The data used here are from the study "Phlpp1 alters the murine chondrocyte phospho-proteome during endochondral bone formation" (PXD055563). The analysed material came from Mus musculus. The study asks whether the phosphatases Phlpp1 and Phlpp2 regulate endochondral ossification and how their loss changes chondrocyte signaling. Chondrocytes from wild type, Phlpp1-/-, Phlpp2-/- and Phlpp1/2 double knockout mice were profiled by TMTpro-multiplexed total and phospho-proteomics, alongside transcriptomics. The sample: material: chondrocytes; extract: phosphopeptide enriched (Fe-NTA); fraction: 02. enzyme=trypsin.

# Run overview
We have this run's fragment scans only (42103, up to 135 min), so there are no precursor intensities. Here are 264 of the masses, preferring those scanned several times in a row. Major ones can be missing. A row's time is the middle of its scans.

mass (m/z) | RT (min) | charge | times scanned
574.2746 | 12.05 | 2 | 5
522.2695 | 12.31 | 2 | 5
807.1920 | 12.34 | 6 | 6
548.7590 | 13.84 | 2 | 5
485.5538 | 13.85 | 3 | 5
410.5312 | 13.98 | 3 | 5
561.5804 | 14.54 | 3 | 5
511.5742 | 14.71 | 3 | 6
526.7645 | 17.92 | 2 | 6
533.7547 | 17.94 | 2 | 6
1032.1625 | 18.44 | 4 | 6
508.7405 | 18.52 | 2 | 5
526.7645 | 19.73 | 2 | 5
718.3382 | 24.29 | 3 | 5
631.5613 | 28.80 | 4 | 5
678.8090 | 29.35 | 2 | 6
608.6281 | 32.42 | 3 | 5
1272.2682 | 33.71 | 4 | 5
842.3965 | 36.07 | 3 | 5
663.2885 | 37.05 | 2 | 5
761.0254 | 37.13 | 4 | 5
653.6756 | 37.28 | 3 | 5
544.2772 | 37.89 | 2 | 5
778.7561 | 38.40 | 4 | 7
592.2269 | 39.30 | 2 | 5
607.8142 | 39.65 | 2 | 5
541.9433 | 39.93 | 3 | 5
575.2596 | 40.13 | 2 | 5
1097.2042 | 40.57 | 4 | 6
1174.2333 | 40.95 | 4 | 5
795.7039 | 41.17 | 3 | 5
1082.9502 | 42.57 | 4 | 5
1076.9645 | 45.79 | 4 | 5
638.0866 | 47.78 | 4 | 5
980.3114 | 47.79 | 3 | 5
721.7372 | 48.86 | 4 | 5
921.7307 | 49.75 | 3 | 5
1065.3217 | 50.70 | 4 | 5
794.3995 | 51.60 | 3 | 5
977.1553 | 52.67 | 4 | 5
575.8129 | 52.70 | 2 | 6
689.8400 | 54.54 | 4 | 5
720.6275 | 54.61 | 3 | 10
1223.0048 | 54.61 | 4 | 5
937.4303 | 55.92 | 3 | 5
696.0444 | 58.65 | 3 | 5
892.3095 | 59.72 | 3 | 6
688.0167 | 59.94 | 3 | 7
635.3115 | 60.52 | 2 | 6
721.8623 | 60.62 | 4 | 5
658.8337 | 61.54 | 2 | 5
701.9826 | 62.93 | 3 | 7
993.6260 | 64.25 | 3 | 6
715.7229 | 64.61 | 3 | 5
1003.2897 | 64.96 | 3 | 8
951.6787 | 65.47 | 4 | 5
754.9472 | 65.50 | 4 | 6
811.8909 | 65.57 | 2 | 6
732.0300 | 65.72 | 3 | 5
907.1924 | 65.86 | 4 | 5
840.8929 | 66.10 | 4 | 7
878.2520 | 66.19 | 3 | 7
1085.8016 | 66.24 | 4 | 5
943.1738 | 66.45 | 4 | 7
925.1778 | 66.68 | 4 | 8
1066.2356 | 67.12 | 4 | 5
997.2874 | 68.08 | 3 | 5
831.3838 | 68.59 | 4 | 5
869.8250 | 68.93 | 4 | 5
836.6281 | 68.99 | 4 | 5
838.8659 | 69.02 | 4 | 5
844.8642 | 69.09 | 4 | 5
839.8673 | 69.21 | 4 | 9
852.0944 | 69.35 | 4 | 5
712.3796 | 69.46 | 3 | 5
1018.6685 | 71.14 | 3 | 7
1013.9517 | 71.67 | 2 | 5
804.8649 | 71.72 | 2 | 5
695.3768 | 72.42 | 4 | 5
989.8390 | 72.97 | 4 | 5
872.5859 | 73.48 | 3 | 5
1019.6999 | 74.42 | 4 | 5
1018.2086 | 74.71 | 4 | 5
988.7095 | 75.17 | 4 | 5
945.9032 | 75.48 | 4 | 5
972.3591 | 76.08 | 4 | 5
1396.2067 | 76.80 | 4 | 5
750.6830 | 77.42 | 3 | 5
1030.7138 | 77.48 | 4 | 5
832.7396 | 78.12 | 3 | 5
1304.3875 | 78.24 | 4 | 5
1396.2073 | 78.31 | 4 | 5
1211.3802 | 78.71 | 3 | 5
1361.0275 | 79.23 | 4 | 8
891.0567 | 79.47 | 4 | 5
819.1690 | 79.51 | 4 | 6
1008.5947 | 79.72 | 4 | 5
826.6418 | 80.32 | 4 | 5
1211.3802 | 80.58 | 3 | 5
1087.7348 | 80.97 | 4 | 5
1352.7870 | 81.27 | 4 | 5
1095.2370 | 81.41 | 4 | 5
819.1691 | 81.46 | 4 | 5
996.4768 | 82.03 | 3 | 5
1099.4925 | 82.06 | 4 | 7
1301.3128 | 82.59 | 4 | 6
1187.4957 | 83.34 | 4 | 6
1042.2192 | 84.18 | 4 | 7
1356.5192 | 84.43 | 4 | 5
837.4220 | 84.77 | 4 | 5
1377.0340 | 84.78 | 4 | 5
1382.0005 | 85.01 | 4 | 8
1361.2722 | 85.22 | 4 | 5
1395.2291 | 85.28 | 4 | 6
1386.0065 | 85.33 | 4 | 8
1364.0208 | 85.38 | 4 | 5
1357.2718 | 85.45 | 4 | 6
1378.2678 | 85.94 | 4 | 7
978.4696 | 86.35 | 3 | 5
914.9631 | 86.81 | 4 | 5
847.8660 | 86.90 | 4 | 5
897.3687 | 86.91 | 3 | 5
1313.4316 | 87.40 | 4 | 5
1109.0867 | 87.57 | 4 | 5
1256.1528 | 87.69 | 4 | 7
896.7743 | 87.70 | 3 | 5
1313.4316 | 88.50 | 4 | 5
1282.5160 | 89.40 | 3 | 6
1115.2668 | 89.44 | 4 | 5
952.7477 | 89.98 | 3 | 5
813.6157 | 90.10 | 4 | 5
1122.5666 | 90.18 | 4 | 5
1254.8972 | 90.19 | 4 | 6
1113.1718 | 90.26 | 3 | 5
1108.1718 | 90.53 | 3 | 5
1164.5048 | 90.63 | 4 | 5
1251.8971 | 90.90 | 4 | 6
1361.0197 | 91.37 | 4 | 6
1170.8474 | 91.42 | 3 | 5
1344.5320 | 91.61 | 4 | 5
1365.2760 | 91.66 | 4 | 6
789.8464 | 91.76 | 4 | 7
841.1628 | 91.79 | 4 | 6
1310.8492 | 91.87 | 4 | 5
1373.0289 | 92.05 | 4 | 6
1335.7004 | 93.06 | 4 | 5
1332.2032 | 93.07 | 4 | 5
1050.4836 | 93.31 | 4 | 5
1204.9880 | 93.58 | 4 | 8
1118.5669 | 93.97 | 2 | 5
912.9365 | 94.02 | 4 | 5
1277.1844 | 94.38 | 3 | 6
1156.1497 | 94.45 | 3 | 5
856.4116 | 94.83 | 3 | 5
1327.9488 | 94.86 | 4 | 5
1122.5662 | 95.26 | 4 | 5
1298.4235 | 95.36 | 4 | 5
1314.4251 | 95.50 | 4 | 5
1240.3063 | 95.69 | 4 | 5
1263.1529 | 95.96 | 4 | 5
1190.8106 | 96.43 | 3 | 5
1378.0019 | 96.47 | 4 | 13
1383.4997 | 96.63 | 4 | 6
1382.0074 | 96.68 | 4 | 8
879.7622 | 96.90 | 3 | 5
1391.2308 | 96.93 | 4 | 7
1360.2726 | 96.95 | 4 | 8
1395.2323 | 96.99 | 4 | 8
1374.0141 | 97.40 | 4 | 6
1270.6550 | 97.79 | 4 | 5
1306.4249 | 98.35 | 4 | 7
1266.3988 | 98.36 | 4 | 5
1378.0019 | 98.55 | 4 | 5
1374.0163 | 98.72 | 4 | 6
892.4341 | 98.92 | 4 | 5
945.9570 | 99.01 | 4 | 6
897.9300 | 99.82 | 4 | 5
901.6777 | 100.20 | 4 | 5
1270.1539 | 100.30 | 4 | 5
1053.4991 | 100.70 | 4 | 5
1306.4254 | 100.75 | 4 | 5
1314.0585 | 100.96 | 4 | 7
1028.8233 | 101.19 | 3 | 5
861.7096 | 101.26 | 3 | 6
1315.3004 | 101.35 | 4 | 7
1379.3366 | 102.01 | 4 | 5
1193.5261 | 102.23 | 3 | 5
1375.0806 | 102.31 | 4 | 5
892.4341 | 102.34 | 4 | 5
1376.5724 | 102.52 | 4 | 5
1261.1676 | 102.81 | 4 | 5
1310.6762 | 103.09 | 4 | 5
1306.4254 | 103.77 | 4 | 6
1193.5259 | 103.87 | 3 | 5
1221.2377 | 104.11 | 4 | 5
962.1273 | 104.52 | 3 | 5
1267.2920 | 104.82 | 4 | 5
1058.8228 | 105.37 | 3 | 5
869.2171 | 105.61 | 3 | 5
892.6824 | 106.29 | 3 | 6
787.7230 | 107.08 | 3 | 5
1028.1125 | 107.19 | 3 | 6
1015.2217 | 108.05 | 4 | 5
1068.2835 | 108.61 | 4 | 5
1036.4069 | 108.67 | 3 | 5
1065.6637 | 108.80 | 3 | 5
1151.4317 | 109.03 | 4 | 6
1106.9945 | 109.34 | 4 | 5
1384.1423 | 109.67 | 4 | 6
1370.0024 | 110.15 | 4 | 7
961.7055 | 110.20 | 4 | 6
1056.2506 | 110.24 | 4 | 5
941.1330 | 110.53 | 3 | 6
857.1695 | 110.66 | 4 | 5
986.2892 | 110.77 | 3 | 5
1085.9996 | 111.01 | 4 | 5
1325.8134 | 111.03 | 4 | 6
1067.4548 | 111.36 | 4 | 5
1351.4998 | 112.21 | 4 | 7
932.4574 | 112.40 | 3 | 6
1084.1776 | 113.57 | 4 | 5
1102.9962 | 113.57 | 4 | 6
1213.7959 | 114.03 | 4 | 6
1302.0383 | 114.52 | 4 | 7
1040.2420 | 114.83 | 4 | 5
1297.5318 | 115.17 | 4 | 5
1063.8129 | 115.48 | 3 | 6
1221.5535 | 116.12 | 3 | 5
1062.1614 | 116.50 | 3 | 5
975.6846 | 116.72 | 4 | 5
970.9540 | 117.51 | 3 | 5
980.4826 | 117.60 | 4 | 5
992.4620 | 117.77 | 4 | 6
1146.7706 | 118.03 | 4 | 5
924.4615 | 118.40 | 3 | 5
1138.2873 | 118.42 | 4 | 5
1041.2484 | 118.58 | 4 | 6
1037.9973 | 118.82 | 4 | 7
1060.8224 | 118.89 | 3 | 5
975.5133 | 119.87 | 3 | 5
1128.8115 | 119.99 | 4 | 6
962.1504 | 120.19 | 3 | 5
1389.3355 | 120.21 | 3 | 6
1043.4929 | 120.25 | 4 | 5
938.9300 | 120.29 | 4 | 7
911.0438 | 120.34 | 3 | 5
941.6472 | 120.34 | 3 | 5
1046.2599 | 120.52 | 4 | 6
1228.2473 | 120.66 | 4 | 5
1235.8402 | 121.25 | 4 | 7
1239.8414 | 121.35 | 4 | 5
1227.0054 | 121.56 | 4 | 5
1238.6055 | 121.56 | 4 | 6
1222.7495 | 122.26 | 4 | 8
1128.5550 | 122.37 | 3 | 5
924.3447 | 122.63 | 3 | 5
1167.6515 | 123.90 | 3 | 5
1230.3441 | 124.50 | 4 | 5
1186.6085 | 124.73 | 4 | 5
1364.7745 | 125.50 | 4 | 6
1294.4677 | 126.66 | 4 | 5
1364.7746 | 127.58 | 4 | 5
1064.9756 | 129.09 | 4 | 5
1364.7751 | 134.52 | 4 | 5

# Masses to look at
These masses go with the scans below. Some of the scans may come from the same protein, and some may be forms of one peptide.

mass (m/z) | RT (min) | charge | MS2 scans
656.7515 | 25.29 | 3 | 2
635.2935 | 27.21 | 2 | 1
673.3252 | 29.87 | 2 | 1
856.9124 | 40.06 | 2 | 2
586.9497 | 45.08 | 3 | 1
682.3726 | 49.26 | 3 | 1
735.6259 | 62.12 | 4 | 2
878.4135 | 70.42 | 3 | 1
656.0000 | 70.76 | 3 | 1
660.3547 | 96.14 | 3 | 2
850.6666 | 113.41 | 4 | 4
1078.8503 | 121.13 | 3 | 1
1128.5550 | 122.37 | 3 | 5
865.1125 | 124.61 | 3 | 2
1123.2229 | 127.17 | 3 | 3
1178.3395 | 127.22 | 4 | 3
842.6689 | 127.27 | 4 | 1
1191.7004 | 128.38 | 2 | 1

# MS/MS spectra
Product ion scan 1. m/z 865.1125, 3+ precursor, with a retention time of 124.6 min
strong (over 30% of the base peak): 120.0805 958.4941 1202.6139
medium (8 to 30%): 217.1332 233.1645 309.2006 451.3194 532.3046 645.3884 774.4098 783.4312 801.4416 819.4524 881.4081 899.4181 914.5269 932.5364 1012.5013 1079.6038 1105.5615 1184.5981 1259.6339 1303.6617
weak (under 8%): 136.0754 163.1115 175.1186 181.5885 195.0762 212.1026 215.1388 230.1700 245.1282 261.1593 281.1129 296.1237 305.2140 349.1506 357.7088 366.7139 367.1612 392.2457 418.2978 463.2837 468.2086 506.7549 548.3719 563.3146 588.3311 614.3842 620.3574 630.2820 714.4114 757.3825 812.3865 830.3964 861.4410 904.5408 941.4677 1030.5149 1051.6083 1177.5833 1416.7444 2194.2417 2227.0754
Sequence: [TMTpro]-SAS[Phospho]LSSLFITPFPSPNSSLTR (99%)
Source protein: Folliculin-interacting protein 1 (Fnip1, Q68FD7)
Assignments:
ion	m/z
immonium F	120.0805
y1	175.1186
internal-PN	212.1026
internal-IT	215.1388
internal-PF-CO	217.1332
internal-LF-CO	233.1645
internal-PF	245.1282
internal-LF	261.1593
cleaved tag	305.2140
b1	392.2457
b2	463.2837
b3-H3PO4	532.3046
y5	563.3146
b3	630.2820
b4-H3PO4	645.3884
y7-NH3	757.3825
y7	774.4098
b5-H2O	812.3865
b6-H3PO4	819.4524
b5	830.3964
y8	861.4410
b6-H2O	899.4181
b7-H3PO4	932.5364
y9-NH3	941.4677
y9	958.4941
b7-H2O	1012.5013
b7	1030.5149
b8-H3PO4	1079.6038
y10	1105.5615
b8	1177.5833
y11-H2O	1184.5981
y11	1202.6139
y12	1303.6617
y13	1416.7444

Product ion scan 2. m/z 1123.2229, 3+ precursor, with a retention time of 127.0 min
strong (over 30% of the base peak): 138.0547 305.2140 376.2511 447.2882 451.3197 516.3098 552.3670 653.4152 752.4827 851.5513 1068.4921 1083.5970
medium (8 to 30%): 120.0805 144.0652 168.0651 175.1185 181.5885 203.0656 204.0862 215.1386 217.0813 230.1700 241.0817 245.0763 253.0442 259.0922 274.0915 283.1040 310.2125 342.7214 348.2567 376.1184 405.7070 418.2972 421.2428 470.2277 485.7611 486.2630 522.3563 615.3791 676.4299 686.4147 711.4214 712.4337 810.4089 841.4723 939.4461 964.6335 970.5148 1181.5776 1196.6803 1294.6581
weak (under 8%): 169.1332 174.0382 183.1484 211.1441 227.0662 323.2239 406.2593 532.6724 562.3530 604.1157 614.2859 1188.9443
Sequence: [TMTpro]-AAS[Phospho]PVEELLTMEDEGNSDMLVVTTK[TMTpro] (99%)
Source protein: Tax1-binding protein 1 homolog (Tax1bp1, Q3UKC1)
Assignments:
ion	m/z
internal-SD	203.0656
internal-LT	215.1386
internal-ED-CO	217.0813
internal-ED-H2O	227.0662
internal-EE-H2O	241.0817
internal-ED	245.0763
internal-EE	259.0922
cleaved tag	305.2140
a1	348.2567
internal-MED	376.1184
b1	376.2511
b2	447.2882
y1	451.3197
b3-H3PO4	516.3098
y2	552.3670
b3	614.2859
y3	653.4152
b5-H3PO4	712.4337
y4	752.4827
b5	810.4089
b6-H3PO4	841.4723
y5	851.5513
b6	939.4461
y6	964.6335
b7-H3PO4	970.5148
b7	1068.4921
b8-H3PO4	1083.5970
b8	1181.5776
b9-H3PO4	1196.6803
b9	1294.6581

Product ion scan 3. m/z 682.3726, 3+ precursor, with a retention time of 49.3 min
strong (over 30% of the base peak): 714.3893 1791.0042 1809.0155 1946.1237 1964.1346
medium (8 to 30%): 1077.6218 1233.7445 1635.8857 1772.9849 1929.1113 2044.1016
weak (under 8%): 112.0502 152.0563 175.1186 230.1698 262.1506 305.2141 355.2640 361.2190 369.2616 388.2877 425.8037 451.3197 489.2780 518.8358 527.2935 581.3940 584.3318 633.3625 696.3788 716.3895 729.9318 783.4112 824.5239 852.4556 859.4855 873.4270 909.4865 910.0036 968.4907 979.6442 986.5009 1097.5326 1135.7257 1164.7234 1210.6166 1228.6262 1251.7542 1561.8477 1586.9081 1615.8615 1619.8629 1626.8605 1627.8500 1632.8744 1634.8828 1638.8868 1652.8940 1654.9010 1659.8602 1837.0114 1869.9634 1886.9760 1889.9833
Sequence: [TMTpro]-K[TMTpro]LEGQS[Phospho]PQQVSR (99%)
Source protein: Tax1-binding protein 1 homolog (Tax1bp1, Q3UKC1)
Assignments:
ion	m/z
y1	175.1186
y2	262.1506
cleaved tag	305.2141
y3	361.2190
b1²⁺	369.2616
b2²⁺	425.8037
y4	489.2780
b4²⁺	518.8358
y6-H2O	696.3788
y6	714.3893
b8-H3PO4²⁺	729.9318
y7-H3PO4	783.4112
y9-H3PO4	968.4907
b3	979.6442
y10-H3PO4	1097.5326
b5	1164.7234
y11-H3PO4	1210.6166
b6-H3PO4	1233.7445
b9-H3PO4	1586.9081

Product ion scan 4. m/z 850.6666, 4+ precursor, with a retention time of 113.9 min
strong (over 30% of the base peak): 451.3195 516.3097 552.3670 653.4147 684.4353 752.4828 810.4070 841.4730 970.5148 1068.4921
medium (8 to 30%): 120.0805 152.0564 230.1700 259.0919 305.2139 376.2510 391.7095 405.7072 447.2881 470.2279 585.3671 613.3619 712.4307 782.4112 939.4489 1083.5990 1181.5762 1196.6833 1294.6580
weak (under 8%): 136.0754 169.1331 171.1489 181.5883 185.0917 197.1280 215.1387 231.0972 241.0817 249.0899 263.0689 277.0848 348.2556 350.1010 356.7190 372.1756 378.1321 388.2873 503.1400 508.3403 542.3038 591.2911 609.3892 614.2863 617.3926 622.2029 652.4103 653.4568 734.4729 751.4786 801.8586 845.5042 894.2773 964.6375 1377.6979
Against scan 2, this peptide measures about 31.99 Da heavier. Recurring here: scan 2's b7, b8, b9, y1, y2, y3, y4 and y6.
Sequence: [TMTpro]-AAS[Phospho]PVEELLTM[Oxidation]EDEGNSDM[Oxidation]LVVTTK[TMTpro] (99%)
Source protein: Tax1-binding protein 1 homolog (Tax1bp1, Q3UKC1)
Assignments:
ion	m/z
internal-PV-CO	169.1331
internal-PV	197.1280
internal-LT	215.1387
internal-EE-CO	231.0972
internal-EE-H2O	241.0817
internal-TM[Oxidation]	249.0899
internal-EE	259.0919
internal-DM[Oxidation]	263.0689
internal-M[Oxidation]E	277.0848
cleaved tag	305.2139
a1	348.2556
internal-SDM[Oxidation]	350.1010
internal-EEL	372.1756
b1	376.2510
internal-TM[Oxidation]E	378.1321
b2	447.2881
y1	451.3195
b3-H3PO4	516.3097
y2	552.3670
b4-H3PO4	613.3619
b3	614.2863
y3	653.4147
b5-H3PO4	712.4307
y4-H2O	734.4729
y4	752.4828
a5	782.4112
b5	810.4070
b6-H3PO4	841.4730
b6	939.4489
y6	964.6375
b7-H3PO4	970.5148
b7	1068.4921
b8-H3PO4	1083.5990
b8	1181.5762
b9-H3PO4	1196.6833
b9	1294.6580
b10-H2O	1377.6979

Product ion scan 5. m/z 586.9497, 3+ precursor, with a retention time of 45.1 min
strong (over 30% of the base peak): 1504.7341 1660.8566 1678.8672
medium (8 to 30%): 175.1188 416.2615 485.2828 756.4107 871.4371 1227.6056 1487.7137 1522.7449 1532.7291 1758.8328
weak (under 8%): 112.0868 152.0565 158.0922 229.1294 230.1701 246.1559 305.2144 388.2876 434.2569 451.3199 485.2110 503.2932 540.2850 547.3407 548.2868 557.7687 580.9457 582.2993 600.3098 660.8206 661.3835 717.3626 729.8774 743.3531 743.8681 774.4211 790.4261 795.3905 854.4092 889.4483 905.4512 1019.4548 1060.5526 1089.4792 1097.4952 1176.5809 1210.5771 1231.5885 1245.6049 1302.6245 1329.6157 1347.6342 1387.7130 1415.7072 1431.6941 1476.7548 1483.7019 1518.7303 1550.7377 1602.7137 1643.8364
Sequence: [TMTpro]-ELNEDRDS[Phospho]GIAR (99%)
Source protein: Folliculin-interacting protein 1 (Fnip1, Q68FD7)
Assignments:
ion	m/z
immonium R-NH3	112.0868
y1-NH3	158.0922
y1	175.1188
y2-NH3	229.1294
y2	246.1559
cleaved tag	305.2144
y4	416.2615
b1	434.2569
y8²⁺	485.2110
y5-H3PO4	485.2828
b2	547.3407
y10-H3PO4²⁺	557.7687
precursor-H2O³⁺	580.9457
y6-H3PO4	600.3098
b3	661.3835
y7-H3PO4	756.4107
b4	790.4261
y8-H3PO4	871.4371
b5	905.4512
b7	1176.5809
y11-H3PO4	1227.6056
b8-H3PO4	1245.6049
b9-H3PO4	1302.6245
b10-H3PO4	1415.7072
precursor	1758.8328

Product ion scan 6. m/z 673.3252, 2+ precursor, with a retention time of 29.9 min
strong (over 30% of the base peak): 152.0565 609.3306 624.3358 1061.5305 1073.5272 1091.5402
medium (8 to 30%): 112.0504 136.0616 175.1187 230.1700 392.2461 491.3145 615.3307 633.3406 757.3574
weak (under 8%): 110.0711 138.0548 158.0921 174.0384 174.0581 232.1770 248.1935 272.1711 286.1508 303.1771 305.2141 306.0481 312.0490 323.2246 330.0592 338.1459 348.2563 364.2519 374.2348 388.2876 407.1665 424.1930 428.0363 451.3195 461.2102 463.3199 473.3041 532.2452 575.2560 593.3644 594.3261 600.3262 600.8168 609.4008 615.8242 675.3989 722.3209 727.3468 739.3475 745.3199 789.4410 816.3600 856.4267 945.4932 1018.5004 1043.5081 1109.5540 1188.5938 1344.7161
Sequence: [TMTpro]-SVPSNSS[Phospho]QR (65%) / [TMTpro]-SVPSNS[Phospho]SQR (35%)
These differ only in where the modification sits.
Source protein: Fanconi anemia group D2 protein homolog (Fancd2, Q80V62)
Assignments (best match):
ion	m/z
y1-NH3	158.0921
y1	175.1187
y2-NH3	286.1508
y2	303.1771
cleaved tag	305.2141
a1	364.2519
b1	392.2461
a2	463.3199
b2-H2O	473.3041
b2	491.3145
precursor-H3PO4²⁺	624.3358
b4	675.3989
y7-H3PO4	757.3574
b5	789.4410
y8-H3PO4	856.4267
b7-H3PO4	945.4932

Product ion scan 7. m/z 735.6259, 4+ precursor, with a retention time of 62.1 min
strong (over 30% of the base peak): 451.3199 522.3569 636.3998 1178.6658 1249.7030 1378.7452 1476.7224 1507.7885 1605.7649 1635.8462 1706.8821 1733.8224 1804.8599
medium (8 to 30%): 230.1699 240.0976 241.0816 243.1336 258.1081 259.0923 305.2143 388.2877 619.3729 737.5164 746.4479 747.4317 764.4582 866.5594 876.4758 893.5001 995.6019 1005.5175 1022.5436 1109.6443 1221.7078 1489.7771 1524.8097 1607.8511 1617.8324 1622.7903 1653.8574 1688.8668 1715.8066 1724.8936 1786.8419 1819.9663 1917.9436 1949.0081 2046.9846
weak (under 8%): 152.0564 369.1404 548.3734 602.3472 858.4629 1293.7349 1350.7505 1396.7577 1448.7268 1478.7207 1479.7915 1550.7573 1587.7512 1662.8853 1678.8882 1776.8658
Sequence: [TMTpro]-K[TMTpro]EENS[Phospho]AEEQALEEQNAK[TMTpro] (99%)
Source protein: Something about silencing protein 10 (Utp3, Q9JI13)
Assignments:
ion	m/z
internal-EQ-H2O	240.0976
internal-EE-H2O	241.0816
internal-LE	243.1336
internal-EQ	258.1081
internal-EE	259.0923
cleaved tag	305.2143
y1	451.3199
y2	522.3569
y3-NH3	619.3729
y3	636.3998
b1	737.5164
y4-H2O	746.4479
y4-NH3	747.4317
y4	764.4582
b2	866.5594
y5-NH3	876.4758
y5	893.5001
b3	995.6019
y6-NH3	1005.5175
y6	1022.5436
b4	1109.6443
b5-H3PO4	1178.6658
b6-H3PO4	1249.7030
b7-H3PO4	1378.7452
a7	1448.7268
b7	1476.7224
b8-H3PO4	1507.7885
b8-H2O	1587.7512
b8	1605.7649
b9-H3PO4	1635.8462
b10-H3PO4	1706.8821
b9-H2O	1715.8066
b9	1733.8224
a10	1776.8658
b10-H2O	1786.8419
b10	1804.8599
b11-H3PO4	1819.9663
b11	1917.9436
b12-H3PO4	1949.0081
b12	2046.9846

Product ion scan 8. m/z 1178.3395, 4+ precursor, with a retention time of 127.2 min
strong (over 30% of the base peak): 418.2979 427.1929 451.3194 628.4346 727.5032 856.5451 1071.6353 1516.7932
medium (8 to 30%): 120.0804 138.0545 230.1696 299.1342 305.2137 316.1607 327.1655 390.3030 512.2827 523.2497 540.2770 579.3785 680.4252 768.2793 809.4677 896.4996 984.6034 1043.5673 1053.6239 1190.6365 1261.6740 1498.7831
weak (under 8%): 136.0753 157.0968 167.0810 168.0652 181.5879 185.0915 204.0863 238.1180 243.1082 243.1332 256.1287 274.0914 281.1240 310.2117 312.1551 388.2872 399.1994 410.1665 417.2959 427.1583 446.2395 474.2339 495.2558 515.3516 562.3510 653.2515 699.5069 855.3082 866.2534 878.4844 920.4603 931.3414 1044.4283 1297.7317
Sequence: [TMTpro]-LPLVEQSPEDS[Phospho]GGQDYIETVIPSNQLPSAAFFSETQK[TMTpro] (35%) / [TMTpro]-LPLVEQSPEDSGGQDYIETVIPS[Phospho]NQLPSAAFFSETQK[TMTpro] (35%) / [TMTpro]-LPLVEQSPEDSGGQDYIET[Phospho]VIPSNQLPSAAFFSETQK[TMTpro] (15%) / none of these (15%)
These differ only in where the modification sits.
Source protein: eIF-2-alpha kinase GCN2 (Eif2ak4, Q9QZ05)
Assignments (best match):
ion	m/z
immonium F	120.0804
immonium Y	136.0753
internal-SP-CO	157.0968
internal-SP-H2O	167.0810
internal-SP	185.0915
internal-PSA-H2O	238.1180
internal-NQ	243.1082
internal-IE	243.1332
internal-PSA	256.1287
internal-PSN-H2O	281.1240
internal-PSN	299.1342
cleaved tag	305.2137
internal-PLV	310.2117
internal-PSAA	327.1655
a1	390.3030
b1	418.2979
internal-PSNQ	427.1929
y1	451.3194
internal-PSAAF	474.2339
b2	515.3516
internal-PSNQL	540.2770
y2-NH3	562.3510
y2	579.3785
b3	628.4346
y3	680.4252
a4	699.5069
b4	727.5032
y4	809.4677
b5	856.5451
y5-H2O	878.4844
y5	896.4996
b6	984.6034
y6	1043.5673
b7-H2O	1053.6239
b7	1071.6353
y7	1190.6365
y8	1261.6740
b9	1297.7317
y11-H2O	1498.7831
y11	1516.7932

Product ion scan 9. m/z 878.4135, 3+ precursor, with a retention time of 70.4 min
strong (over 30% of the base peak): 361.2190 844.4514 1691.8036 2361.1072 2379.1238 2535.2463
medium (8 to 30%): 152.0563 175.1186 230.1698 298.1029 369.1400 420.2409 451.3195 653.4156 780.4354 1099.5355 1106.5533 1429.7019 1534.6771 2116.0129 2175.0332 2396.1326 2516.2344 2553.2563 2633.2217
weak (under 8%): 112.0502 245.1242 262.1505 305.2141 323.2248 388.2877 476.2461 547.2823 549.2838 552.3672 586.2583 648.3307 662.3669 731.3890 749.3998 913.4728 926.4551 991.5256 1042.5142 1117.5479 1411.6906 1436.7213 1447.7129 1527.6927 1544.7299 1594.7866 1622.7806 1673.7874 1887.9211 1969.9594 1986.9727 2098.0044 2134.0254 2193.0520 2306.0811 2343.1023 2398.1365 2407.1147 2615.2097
Sequence: [TMTpro]-DELSLEDSSRGES[Phospho]PVTADVSR (99%)
Source protein: Stromal interaction molecule 2 (Stim2, P83093)
Assignments:
ion	m/z
y1	175.1186
y2-NH3	245.1242
y2	262.1505
cleaved tag	305.2141
y3	361.2190
b1	420.2409
y4	476.2461
y5	547.2823
b2	549.2838
y6	648.3307
b3	662.3669
b4-H2O	731.3890
b4	749.3998
y8	844.4514
y9-H3PO4	913.4728
b6	991.5256
y10-H3PO4	1042.5142
y11-H3PO4	1099.5355
b7	1106.5533
y14-H3PO4	1429.7019
b10	1436.7213
y15-H3PO4	1544.7299
a12	1594.7866
b12	1622.7806
b13-H3PO4	1691.8036
b15-H3PO4	1887.9211
y19-H3PO4	1986.9727
y20-H3PO4	2116.0129
b18-H3PO4	2175.0332
precursor	2633.2217

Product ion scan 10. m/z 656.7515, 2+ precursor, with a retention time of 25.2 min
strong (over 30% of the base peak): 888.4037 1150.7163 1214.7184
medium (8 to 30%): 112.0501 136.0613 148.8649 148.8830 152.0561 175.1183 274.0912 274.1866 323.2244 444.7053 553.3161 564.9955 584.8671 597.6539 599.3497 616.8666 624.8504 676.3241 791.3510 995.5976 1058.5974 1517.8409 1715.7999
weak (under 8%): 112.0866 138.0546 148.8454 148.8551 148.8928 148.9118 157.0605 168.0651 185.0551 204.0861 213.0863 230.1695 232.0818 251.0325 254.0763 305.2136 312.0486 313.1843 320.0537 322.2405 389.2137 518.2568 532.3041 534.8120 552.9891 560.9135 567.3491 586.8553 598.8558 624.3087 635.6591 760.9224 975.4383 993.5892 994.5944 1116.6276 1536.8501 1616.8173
Sequence: unassigned

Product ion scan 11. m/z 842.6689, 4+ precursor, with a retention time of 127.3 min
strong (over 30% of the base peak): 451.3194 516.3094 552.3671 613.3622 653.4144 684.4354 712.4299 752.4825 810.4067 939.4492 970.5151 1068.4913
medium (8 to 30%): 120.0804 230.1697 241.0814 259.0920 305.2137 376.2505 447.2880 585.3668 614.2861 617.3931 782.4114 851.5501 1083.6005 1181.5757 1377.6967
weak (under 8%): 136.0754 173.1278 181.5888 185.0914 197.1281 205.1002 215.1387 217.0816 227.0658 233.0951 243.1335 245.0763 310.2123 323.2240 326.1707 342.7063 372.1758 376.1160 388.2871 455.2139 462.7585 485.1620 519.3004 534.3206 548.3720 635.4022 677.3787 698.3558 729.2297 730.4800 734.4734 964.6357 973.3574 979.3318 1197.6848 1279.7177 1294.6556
Same neutral mass as scan 2, at another charge and at about the same time. Recurring here: scan 2's b8, b9, y1, y2, y3, y4, y5 and y6.
Sequence: [TMTpro]-AAS[Phospho]PVEELLTMEDEGNSDMLVVTTK[TMTpro] (99%)
Source protein: Tax1-binding protein 1 homolog (Tax1bp1, Q3UKC1)
Assignments:
ion	m/z
internal-PV	197.1281
internal-TM-CO	205.1002
internal-LT	215.1387
internal-ED-CO	217.0816
internal-ED-H2O	227.0658
internal-TM	233.0951
internal-EE-H2O	241.0814
internal-EL	243.1335
internal-ED	245.0763
internal-EE	259.0920
cleaved tag	305.2137
internal-PVE	326.1707
internal-EEL	372.1758
internal-MED	376.1160
b1	376.2505
b2	447.2880
y1	451.3194
internal-PVEE	455.2139
b3-H3PO4	516.3094
y2	552.3671
b4-H3PO4	613.3622
b3	614.2861
y3-H2O	635.4022
y3	653.4144
b5-H3PO4	712.4299
y4-H2O	734.4734
y4	752.4825
a5	782.4114
b5	810.4067
y5	851.5501
b6	939.4492
y6	964.6357
b7-H3PO4	970.5151
b7	1068.4913
b8-H3PO4	1083.6005
b8	1181.5757
y9-H2O	1279.7177
b9	1294.6556
y22²⁺	1377.6967

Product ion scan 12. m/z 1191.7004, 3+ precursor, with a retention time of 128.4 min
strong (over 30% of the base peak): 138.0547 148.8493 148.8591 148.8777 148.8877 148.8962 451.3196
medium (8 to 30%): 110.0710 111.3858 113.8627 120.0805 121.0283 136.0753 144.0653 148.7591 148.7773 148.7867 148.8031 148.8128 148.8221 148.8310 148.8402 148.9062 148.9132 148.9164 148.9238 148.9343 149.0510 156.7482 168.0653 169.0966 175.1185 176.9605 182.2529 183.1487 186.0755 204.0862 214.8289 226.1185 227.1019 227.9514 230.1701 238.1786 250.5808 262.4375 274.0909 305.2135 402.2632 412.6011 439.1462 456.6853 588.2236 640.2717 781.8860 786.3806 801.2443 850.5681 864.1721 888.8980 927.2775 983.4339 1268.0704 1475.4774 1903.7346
Sequence: no confident match

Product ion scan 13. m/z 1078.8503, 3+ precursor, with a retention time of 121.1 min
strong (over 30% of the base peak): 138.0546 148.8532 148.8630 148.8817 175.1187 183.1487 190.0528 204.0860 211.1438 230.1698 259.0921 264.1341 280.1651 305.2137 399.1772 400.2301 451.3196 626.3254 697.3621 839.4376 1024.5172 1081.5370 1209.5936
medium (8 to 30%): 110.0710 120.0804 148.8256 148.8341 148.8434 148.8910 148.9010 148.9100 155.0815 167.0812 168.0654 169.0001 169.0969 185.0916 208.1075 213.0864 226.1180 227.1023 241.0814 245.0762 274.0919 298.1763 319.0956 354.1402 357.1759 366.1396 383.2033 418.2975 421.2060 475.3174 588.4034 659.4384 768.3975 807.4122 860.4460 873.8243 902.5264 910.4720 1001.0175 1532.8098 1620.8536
Sequence: [Acetyl]-M[Oxidation]EEPLS[Phospho]PPPESGLLSPLLQGGGAAAAPEPGAR (80%) / [Acetyl]-M[Oxidation]EEPLSPPPESGLLS[Phospho]PLLQGGGAAAAPEPGAR (5%)
These differ only in where the modification sits.
Source protein: Inosine-5'-monophosphate dehydrogenase (Impdh1, F7DEU6)
Assignments (best match):
ion	m/z
y1	175.1187
b1	190.0528
internal-PGA	226.1180
internal-LSP-H2O	280.1651
internal-LSP	298.1763
b2	319.0956
y4-NH3	383.2033
y4	400.2301
internal-PPPE	421.2060
y6	626.3254
y7	697.3621
y8	768.3975
y9	839.4376
y10	910.4720
y12	1024.5172
y13	1081.5370
y14	1209.5936
y17	1532.8098

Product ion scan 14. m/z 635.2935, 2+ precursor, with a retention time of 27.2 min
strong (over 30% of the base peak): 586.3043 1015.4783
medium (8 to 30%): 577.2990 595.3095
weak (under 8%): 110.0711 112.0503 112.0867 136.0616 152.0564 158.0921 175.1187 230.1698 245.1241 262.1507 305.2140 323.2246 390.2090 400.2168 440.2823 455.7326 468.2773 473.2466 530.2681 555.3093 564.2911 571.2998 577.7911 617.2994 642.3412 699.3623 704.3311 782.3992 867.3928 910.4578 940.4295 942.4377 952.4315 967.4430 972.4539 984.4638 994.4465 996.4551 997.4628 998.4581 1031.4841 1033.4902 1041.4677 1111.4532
Sequence: [TMTpro]-YSSGT[Phospho]QSR (99%)
Source protein: Adhesion G protein-coupled receptor L2 (Adgrl2, Q8JZZ7)
Assignments:
ion	m/z
immonium R-NH3	112.0867
y1-NH3	158.0921
y1	175.1187
y2-NH3	245.1241
y2	262.1507
cleaved tag	305.2140
y3	390.2090
a1	440.2823
b1	468.2773
y4-H3PO4	473.2466
y5-H3PO4	530.2681
b2	555.3093
precursor-H3PO4²⁺	586.3043
y6-H3PO4	617.2994
b3	642.3412
b4	699.3623
y7-H3PO4	704.3311
b5-H3PO4	782.3992
b6-H3PO4	910.4578

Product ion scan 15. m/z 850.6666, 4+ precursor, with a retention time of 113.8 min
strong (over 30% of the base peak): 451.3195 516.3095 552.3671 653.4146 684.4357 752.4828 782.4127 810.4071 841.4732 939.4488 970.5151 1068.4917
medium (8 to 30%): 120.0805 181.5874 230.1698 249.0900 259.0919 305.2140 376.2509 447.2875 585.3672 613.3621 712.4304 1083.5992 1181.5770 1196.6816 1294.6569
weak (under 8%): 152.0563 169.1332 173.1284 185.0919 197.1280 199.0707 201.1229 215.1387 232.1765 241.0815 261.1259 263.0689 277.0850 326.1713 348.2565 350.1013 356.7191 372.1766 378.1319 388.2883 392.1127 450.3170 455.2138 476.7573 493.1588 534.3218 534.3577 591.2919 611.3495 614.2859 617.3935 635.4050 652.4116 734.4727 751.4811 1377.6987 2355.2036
Same precursor as scan 4 and at about the same time. Recurring here: scan 4's b6, b7, b8, b9, y1, y2, y3 and y4.
Sequence: [TMTpro]-AAS[Phospho]PVEELLTM[Oxidation]EDEGNSDM[Oxidation]LVVTTK[TMTpro] (99%)
Source protein: Tax1-binding protein 1 homolog (Tax1bp1, Q3UKC1)
Assignments:
ion	m/z
internal-PV-CO	169.1332
internal-VT-CO	173.1284
internal-PV	197.1280
internal-VT	201.1229
internal-LT	215.1387
internal-EE-H2O	241.0815
internal-TM[Oxidation]	249.0900
internal-EE	259.0919
internal-M[Oxidation]L	261.1259
internal-DM[Oxidation]	263.0689
internal-M[Oxidation]E	277.0850
cleaved tag	305.2140
internal-PVE	326.1713
a1	348.2565
internal-SDM[Oxidation]	350.1013
internal-EEL	372.1766
b1	376.2509
internal-TM[Oxidation]E	378.1319
internal-M[Oxidation]ED	392.1127
b2	447.2875
y1	451.3195
internal-PVEE	455.2138
internal-TM[Oxidation]ED	493.1588
b3-H3PO4	516.3095
y2-H2O	534.3577
y2	552.3671
b4-H3PO4	613.3621
b3	614.2859
y3-H2O	635.4050
y3	653.4146
b5-H3PO4	712.4304
y4-H2O	734.4727
y4	752.4828
a5	782.4127
b5	810.4071
b6-H3PO4	841.4732
b6	939.4488
b7-H3PO4	970.5151
b7	1068.4917
b8-H3PO4	1083.5992
b8	1181.5770
b9-H3PO4	1196.6816
b9	1294.6569
b10-H2O	1377.6987

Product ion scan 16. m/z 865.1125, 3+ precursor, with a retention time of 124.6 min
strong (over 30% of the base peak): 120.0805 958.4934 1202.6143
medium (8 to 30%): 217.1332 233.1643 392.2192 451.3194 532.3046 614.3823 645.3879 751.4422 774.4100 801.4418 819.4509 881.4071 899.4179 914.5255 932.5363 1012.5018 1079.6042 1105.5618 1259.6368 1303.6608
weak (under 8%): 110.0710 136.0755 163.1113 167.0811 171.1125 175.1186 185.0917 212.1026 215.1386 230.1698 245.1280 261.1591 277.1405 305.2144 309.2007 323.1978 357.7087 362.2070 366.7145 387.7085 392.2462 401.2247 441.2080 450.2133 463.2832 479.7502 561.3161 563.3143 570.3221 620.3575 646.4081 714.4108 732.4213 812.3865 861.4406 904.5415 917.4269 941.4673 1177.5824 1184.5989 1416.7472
The same precursor as scan 1 and at about the same time. Recurring here: that scan's y5, y7, y8, y9, y10, y11, y12 and y13.
Sequence: [TMTpro]-SAS[Phospho]LSSLFITPFPSPNSSLTR (99%)
Source protein: Folliculin-interacting protein 1 (Fnip1, Q68FD7)
Assignments:
ion	m/z
immonium F	120.0805
internal-PS-H2O	167.0811
y1	175.1186
internal-PS	185.0917
internal-PN	212.1026
internal-IT	215.1386
internal-PF-CO	217.1332
internal-LF-CO	233.1643
internal-PF	245.1280
internal-LF	261.1591
cleaved tag	305.2144
internal-FIT	362.2070
y7²⁺	387.7085
b1	392.2462
b2	463.2832
y9²⁺	479.7502
b3-H3PO4	532.3046
y5	563.3143
b4-H3PO4	645.3879
b5-H3PO4	732.4213
y7	774.4100
b5-H2O	812.3865
b6-H3PO4	819.4509
y8	861.4406
b6-H2O	899.4179
b6	917.4269
b7-H3PO4	932.5363
y9-NH3	941.4673
y9	958.4934
b7-H2O	1012.5018
b8-H3PO4	1079.6042
y10	1105.5618
b8	1177.5824
y11-H2O	1184.5989
y11	1202.6143
y12	1303.6608
y13	1416.7472

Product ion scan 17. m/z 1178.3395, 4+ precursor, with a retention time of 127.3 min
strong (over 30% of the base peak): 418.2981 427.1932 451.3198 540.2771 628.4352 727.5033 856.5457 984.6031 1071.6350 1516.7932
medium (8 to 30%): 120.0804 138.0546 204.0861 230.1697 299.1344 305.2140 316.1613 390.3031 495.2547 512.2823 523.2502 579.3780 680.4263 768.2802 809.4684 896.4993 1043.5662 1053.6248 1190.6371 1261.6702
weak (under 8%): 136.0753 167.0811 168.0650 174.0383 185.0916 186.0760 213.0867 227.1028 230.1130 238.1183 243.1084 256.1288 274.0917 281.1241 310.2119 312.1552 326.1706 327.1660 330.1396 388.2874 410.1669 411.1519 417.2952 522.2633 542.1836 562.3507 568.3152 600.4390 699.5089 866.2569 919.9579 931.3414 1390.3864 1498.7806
Sequence: [TMTpro]-LPLVEQSPEDS[Phospho]GGQDYIETVIPSNQLPSAAFFSETQK[TMTpro] (65%) / [TMTpro]-LPLVEQSPEDSGGQDYIETVIPS[Phospho]NQLPSAAFFSETQK[TMTpro] (10%) / [TMTpro]-LPLVEQS[Phospho]PEDSGGQDYIETVIPSNQLPSAAFFSETQK[TMTpro] (5%) / [TMTpro]-LPLVEQSPEDSGGQDYIET[Phospho]VIPSNQLPSAAFFSETQK[TMTpro] (5%)
These differ only in where the modification sits.
Source protein: eIF-2-alpha kinase GCN2 (Eif2ak4, Q9QZ05)
Assignments (best match):
ion	m/z
immonium F	120.0804
immonium Y	136.0753
internal-SP-H2O	167.0811
internal-SP	185.0916
internal-PE	227.1028
internal-TQ	230.1130
internal-PSA-H2O	238.1183
internal-NQ	243.1084
internal-PSA	256.1288
internal-PSN-H2O	281.1241
internal-PSN	299.1344
cleaved tag	305.2140
internal-PLV	310.2119
internal-PSAA	327.1660
internal-SNQ	330.1396
a1	390.3031
b1	418.2981
internal-PSNQ	427.1932
y1	451.3198
internal-PSNQL	540.2771
y2-NH3	562.3507
y2	579.3780
a3	600.4390
b3	628.4352
y3	680.4263
a4	699.5089
b4	727.5033
y4	809.4684
b5	856.5457
y5	896.4993
b6	984.6031
y6	1043.5662
b7-H2O	1053.6248
b7	1071.6350
y7	1190.6371
y8	1261.6702
y11-H2O	1498.7806
y11	1516.7932

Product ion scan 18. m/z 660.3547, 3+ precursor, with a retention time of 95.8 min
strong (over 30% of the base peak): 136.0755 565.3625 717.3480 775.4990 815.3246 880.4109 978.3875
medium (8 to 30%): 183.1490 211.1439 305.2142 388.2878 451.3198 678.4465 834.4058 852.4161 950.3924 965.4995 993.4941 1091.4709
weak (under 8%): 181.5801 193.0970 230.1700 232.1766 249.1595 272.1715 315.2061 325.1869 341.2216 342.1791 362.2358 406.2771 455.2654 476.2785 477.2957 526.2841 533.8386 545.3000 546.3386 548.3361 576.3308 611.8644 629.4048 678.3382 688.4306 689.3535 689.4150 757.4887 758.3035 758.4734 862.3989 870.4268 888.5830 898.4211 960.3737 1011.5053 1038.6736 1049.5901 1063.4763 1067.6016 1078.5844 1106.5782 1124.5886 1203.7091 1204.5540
Sequence: [TMTpro]-GNS[Phospho]DGYIIPINK[TMTpro] (99%)
Source protein: Adhesion G protein-coupled receptor L2 (Adgrl2, Q8JZZ7)
Assignments:
ion	m/z
immonium Y	136.0755
internal-IP-CO	183.1490
internal-IP	211.1439
cleaved tag	305.2142
internal-PIN	325.1869
b1	362.2358
y1	451.3198
b2	476.2785
b3-H3PO4	545.3000
y2-NH3	548.3361
y2	565.3625
y3	678.4465
b5-H3PO4	717.3480
y4-H2O	757.4887
b4	758.3035
y4-NH3	758.4734
y4	775.4990
b5	815.3246
b6-H3PO4	880.4109
y5	888.5830
a6	950.3924
b6-H2O	960.3737
b6	978.3875
b7-H3PO4	993.4941
a7	1063.4763
b7	1091.4709
b8-H3PO4	1106.5782
b8	1204.5540

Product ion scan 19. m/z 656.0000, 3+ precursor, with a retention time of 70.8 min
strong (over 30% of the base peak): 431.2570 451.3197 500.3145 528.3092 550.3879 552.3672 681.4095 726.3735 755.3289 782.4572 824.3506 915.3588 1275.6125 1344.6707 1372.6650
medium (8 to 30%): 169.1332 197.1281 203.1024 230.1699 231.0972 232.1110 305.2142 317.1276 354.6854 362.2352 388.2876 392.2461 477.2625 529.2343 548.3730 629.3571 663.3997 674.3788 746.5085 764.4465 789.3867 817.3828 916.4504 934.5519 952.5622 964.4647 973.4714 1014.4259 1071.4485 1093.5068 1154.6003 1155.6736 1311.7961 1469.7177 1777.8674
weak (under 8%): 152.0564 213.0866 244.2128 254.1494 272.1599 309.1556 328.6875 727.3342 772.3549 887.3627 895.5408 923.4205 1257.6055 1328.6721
Sequence: [TMTpro]-GS[Phospho]PEC[Carbamidomethyl]VGLTETK[TMTpro] (99%)
Source protein: Stromal interaction molecule 2 (Stim2, P83093)
Assignments:
ion	m/z
internal-TE-CO	203.1024
internal-TE-H2O	213.0866
internal-TE	231.0972
internal-GLT-H2O	254.1494
internal-GLT	272.1599
cleaved tag	305.2142
internal-C[Carbamidomethyl]VG	317.1276
b1	362.2352
b2-H3PO4	431.2570
y1	451.3197
b3-H3PO4	528.3092
b2	529.2343
y2	552.3672
y3-H2O	663.3997
y3	681.4095
a4	727.3342
b4	755.3289
y4-H2O	764.4465
y4	782.4572
b5-H3PO4	817.3828
a5	887.3627
y5	895.5408
b5	915.3588
b6-H3PO4	916.4504
y6-H2O	934.5519
y6	952.5622
b7-H3PO4	973.4714
b6	1014.4259
b7	1071.4485

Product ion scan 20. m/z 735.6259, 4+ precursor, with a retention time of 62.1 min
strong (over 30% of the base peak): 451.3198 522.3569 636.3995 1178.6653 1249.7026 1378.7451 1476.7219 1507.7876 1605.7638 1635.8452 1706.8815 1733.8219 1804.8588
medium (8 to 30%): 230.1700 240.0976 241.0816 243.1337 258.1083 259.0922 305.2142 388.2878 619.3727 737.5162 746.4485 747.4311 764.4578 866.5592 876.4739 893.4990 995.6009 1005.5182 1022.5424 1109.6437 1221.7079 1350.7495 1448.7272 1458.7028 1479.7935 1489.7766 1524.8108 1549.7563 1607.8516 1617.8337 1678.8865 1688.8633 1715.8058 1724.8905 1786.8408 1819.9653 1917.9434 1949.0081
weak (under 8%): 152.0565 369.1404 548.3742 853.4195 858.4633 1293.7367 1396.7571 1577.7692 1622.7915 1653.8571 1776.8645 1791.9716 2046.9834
The same precursor as scan 7 and at about the same time. Shared peaks include that scan's b11, b12, y1, y2, y3, y4, y5 and y6.
Sequence: [TMTpro]-K[TMTpro]EENS[Phospho]AEEQALEEQNAK[TMTpro] (99%)
Source protein: Something about silencing protein 10 (Utp3, Q9JI13)
Assignments:
ion	m/z
internal-EQ-H2O	240.0976
internal-EE-H2O	241.0816
internal-LE	243.1337
internal-EQ	258.1083
internal-EE	259.0922
cleaved tag	305.2142
y1	451.3198
y2	522.3569
y3-NH3	619.3727
y3	636.3995
b1	737.5162
y4-H2O	746.4485
y4-NH3	747.4311
y4	764.4578
b2	866.5592
y5-NH3	876.4739
y5	893.4990
b3	995.6009
y6-NH3	1005.5182
y6	1022.5424
b4	1109.6437
b5-H3PO4	1178.6653
b6-H3PO4	1249.7026
b7-H3PO4	1378.7451
a7	1448.7272
b7-H2O	1458.7028
b7	1476.7219
b8-H3PO4	1507.7876
a8	1577.7692
b8	1605.7638
b9-H3PO4	1635.8452
b10-H3PO4	1706.8815
b9-H2O	1715.8058
b9	1733.8219
a10	1776.8645
b10-H2O	1786.8408
b10	1804.8588
b11-H3PO4	1819.9653
b11	1917.9434
b12-H3PO4	1949.0081
b12	2046.9834

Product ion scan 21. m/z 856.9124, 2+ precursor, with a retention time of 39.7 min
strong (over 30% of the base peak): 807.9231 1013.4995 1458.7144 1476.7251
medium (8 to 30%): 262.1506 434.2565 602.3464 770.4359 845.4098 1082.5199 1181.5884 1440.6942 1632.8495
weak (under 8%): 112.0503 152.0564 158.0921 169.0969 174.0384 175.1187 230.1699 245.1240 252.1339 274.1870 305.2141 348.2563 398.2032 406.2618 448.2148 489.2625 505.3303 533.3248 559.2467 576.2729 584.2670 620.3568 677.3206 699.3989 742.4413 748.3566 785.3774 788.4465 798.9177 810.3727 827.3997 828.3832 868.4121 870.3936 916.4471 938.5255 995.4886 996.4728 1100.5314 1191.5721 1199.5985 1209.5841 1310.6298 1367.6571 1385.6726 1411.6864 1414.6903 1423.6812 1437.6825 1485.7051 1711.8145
Sequence: [TMTpro]-EVS[Phospho]PAPATQGESR (99%)
Source protein: PHD and RING finger domain-containing protein 1 (Phrf1, A6H619)
Assignments:
ion	m/z
y1-NH3	158.0921
internal-PA	169.0969
y1	175.1187
y2-NH3	245.1240
y2	262.1506
cleaved tag	305.2141
internal-PATQ	398.2032
a1	406.2618
b1	434.2565
y4	448.2148
a2	505.3303
b2	533.3248
y5-NH3	559.2467
y5	576.2729
internal-PATQGE	584.2670
b3-H3PO4	602.3464
y6	677.3206
b4-H3PO4	699.3989
y7	748.3566
b5-H3PO4	770.4359
precursor-H3PO4²⁺	807.9231
y8-H2O	827.3997
y8-NH3	828.3832
y8	845.4098
b5	868.4121
y9	916.4471
b7-H3PO4	938.5255
y10-H2O	995.4886
y10-NH3	996.4728
y10	1013.4995
y11-H3PO4	1082.5199
y12-H3PO4	1181.5884

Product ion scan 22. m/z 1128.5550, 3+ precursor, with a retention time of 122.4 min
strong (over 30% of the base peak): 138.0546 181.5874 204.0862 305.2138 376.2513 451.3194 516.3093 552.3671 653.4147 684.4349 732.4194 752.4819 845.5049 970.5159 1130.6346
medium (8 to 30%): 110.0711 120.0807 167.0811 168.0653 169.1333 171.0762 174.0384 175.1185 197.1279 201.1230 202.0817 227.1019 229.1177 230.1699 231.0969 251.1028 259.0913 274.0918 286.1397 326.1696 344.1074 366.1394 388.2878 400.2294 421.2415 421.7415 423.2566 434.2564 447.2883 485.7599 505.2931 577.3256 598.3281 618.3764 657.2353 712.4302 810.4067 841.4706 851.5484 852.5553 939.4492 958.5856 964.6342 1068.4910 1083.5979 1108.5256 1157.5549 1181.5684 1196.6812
Against scan 4, the neutral mass is about 15.99 Da lighter. Recurring here: that scan's b6, b7, b8, y1, y2, y3, y4 and y6.
Sequence: [TMTpro]-AAS[Phospho]PVEELLTMEDEGNSDM[Oxidation]LVVTTK[TMTpro] (65%) / [TMTpro]-AAS[Phospho]PVEELLTM[Oxidation]EDEGNSDMLVVTTK[TMTpro] (35%)
These differ only in where the modification sits.
Source protein: Tax1-binding protein 1 homolog (Tax1bp1, Q3UKC1)
Assignments (best match):
ion	m/z
internal-PV-CO	169.1333
internal-PV	197.1279
internal-VT	201.1230
internal-NS	202.0817
internal-VE	229.1177
internal-EE-CO	231.0969
internal-EE	259.0913
cleaved tag	305.2138
internal-PVE	326.1696
b1	376.2513
b2	447.2883
y1	451.3194
b3-H3PO4	516.3093
y2	552.3671
y3	653.4147
b5-H3PO4	712.4302
y4	752.4819
b5	810.4067
b6-H3PO4	841.4706
y5	851.5484
y5 13C	852.5553
b6	939.4492
y6	964.6342
b7-H3PO4	970.5159
b7	1068.4910
b8-H3PO4	1083.5979
b8	1181.5684
b9-H3PO4	1196.6812

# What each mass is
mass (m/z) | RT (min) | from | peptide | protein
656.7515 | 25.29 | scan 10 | not assigned | -
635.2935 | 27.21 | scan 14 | [TMTpro]-YSSGT[Phospho]QSR | Adgrl2
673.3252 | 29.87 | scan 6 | [TMTpro]-SVPSNSS[Phospho]QR (site uncertain) | Fancd2
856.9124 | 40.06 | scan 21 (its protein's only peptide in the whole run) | [TMTpro]-EVS[Phospho]PAPATQGESR | Phrf1 (rests on one peptide)
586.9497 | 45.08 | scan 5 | [TMTpro]-ELNEDRDS[Phospho]GIAR | Fnip1
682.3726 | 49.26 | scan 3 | [TMTpro]-K[TMTpro]LEGQS[Phospho]PQQVSR | Tax1bp1
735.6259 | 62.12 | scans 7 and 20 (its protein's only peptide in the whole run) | [TMTpro]-K[TMTpro]EENS[Phospho]AEEQALEEQNAK[TMTpro] | Utp3 (rests on one peptide)
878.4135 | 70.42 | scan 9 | [TMTpro]-DELSLEDSSRGES[Phospho]PVTADVSR | Stim2
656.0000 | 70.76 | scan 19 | [TMTpro]-GS[Phospho]PEC[Carbamidomethyl]VGLTETK[TMTpro] | Stim2
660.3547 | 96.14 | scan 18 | [TMTpro]-GNS[Phospho]DGYIIPINK[TMTpro] | Adgrl2
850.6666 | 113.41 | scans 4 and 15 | [TMTpro]-AAS[Phospho]PVEELLTM[Oxidation]EDEGNSDM[Oxidation]LVVTTK[TMTpro] | Tax1bp1
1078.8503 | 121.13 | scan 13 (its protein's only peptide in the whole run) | [Acetyl]-M[Oxidation]EEPLS[Phospho]PPPESGLLSPLLQGGGAAAAPEPGAR (site uncertain) | Impdh1 (rests on one peptide)
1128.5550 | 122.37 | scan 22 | [TMTpro]-AAS[Phospho]PVEELLTMEDEGNSDM[Oxidation]LVVTTK[TMTpro] (site uncertain) | Tax1bp1
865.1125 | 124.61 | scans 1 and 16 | [TMTpro]-SAS[Phospho]LSSLFITPFPSPNSSLTR | Fnip1
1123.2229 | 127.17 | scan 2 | [TMTpro]-AAS[Phospho]PVEELLTMEDEGNSDMLVVTTK[TMTpro] | Tax1bp1
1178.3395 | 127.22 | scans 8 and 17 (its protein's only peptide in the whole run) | [TMTpro]-LPLVEQSPEDS[Phospho]GGQDYIETVIPSNQLPSAAFFSETQK[TMTpro] (site uncertain) | Eif2ak4 (rests on one peptide)
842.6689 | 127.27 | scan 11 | [TMTpro]-AAS[Phospho]PVEELLTMEDEGNSDMLVVTTK[TMTpro] | Tax1bp1
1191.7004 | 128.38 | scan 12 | not assigned | -

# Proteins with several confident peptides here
- Scans 1, 5 and 16: 2 peptides of Folliculin-interacting protein 1 (Fnip1, Q68FD7). These scans cover residues 247-279 of its 1165 residues.
- Scans 2, 3, 4, 11, 15 and 22: 2 peptides of Tax1-binding protein 1 homolog (Tax1bp1, Q3UKC1). These scans cover residues 122-146 and 627-638 of its 814 residues.
- Scans 9 and 19: 2 peptides of Stromal interaction molecule 2 (Stim2, P83093). These scans cover residues 628-660 of its 746 residues.
- Scans 14 and 18: 2 peptides of Adhesion G protein-coupled receptor L2 (Adgrl2, Q8JZZ7). These scans cover residues 1156-1163 and 1456-1467 of its 1487 residues.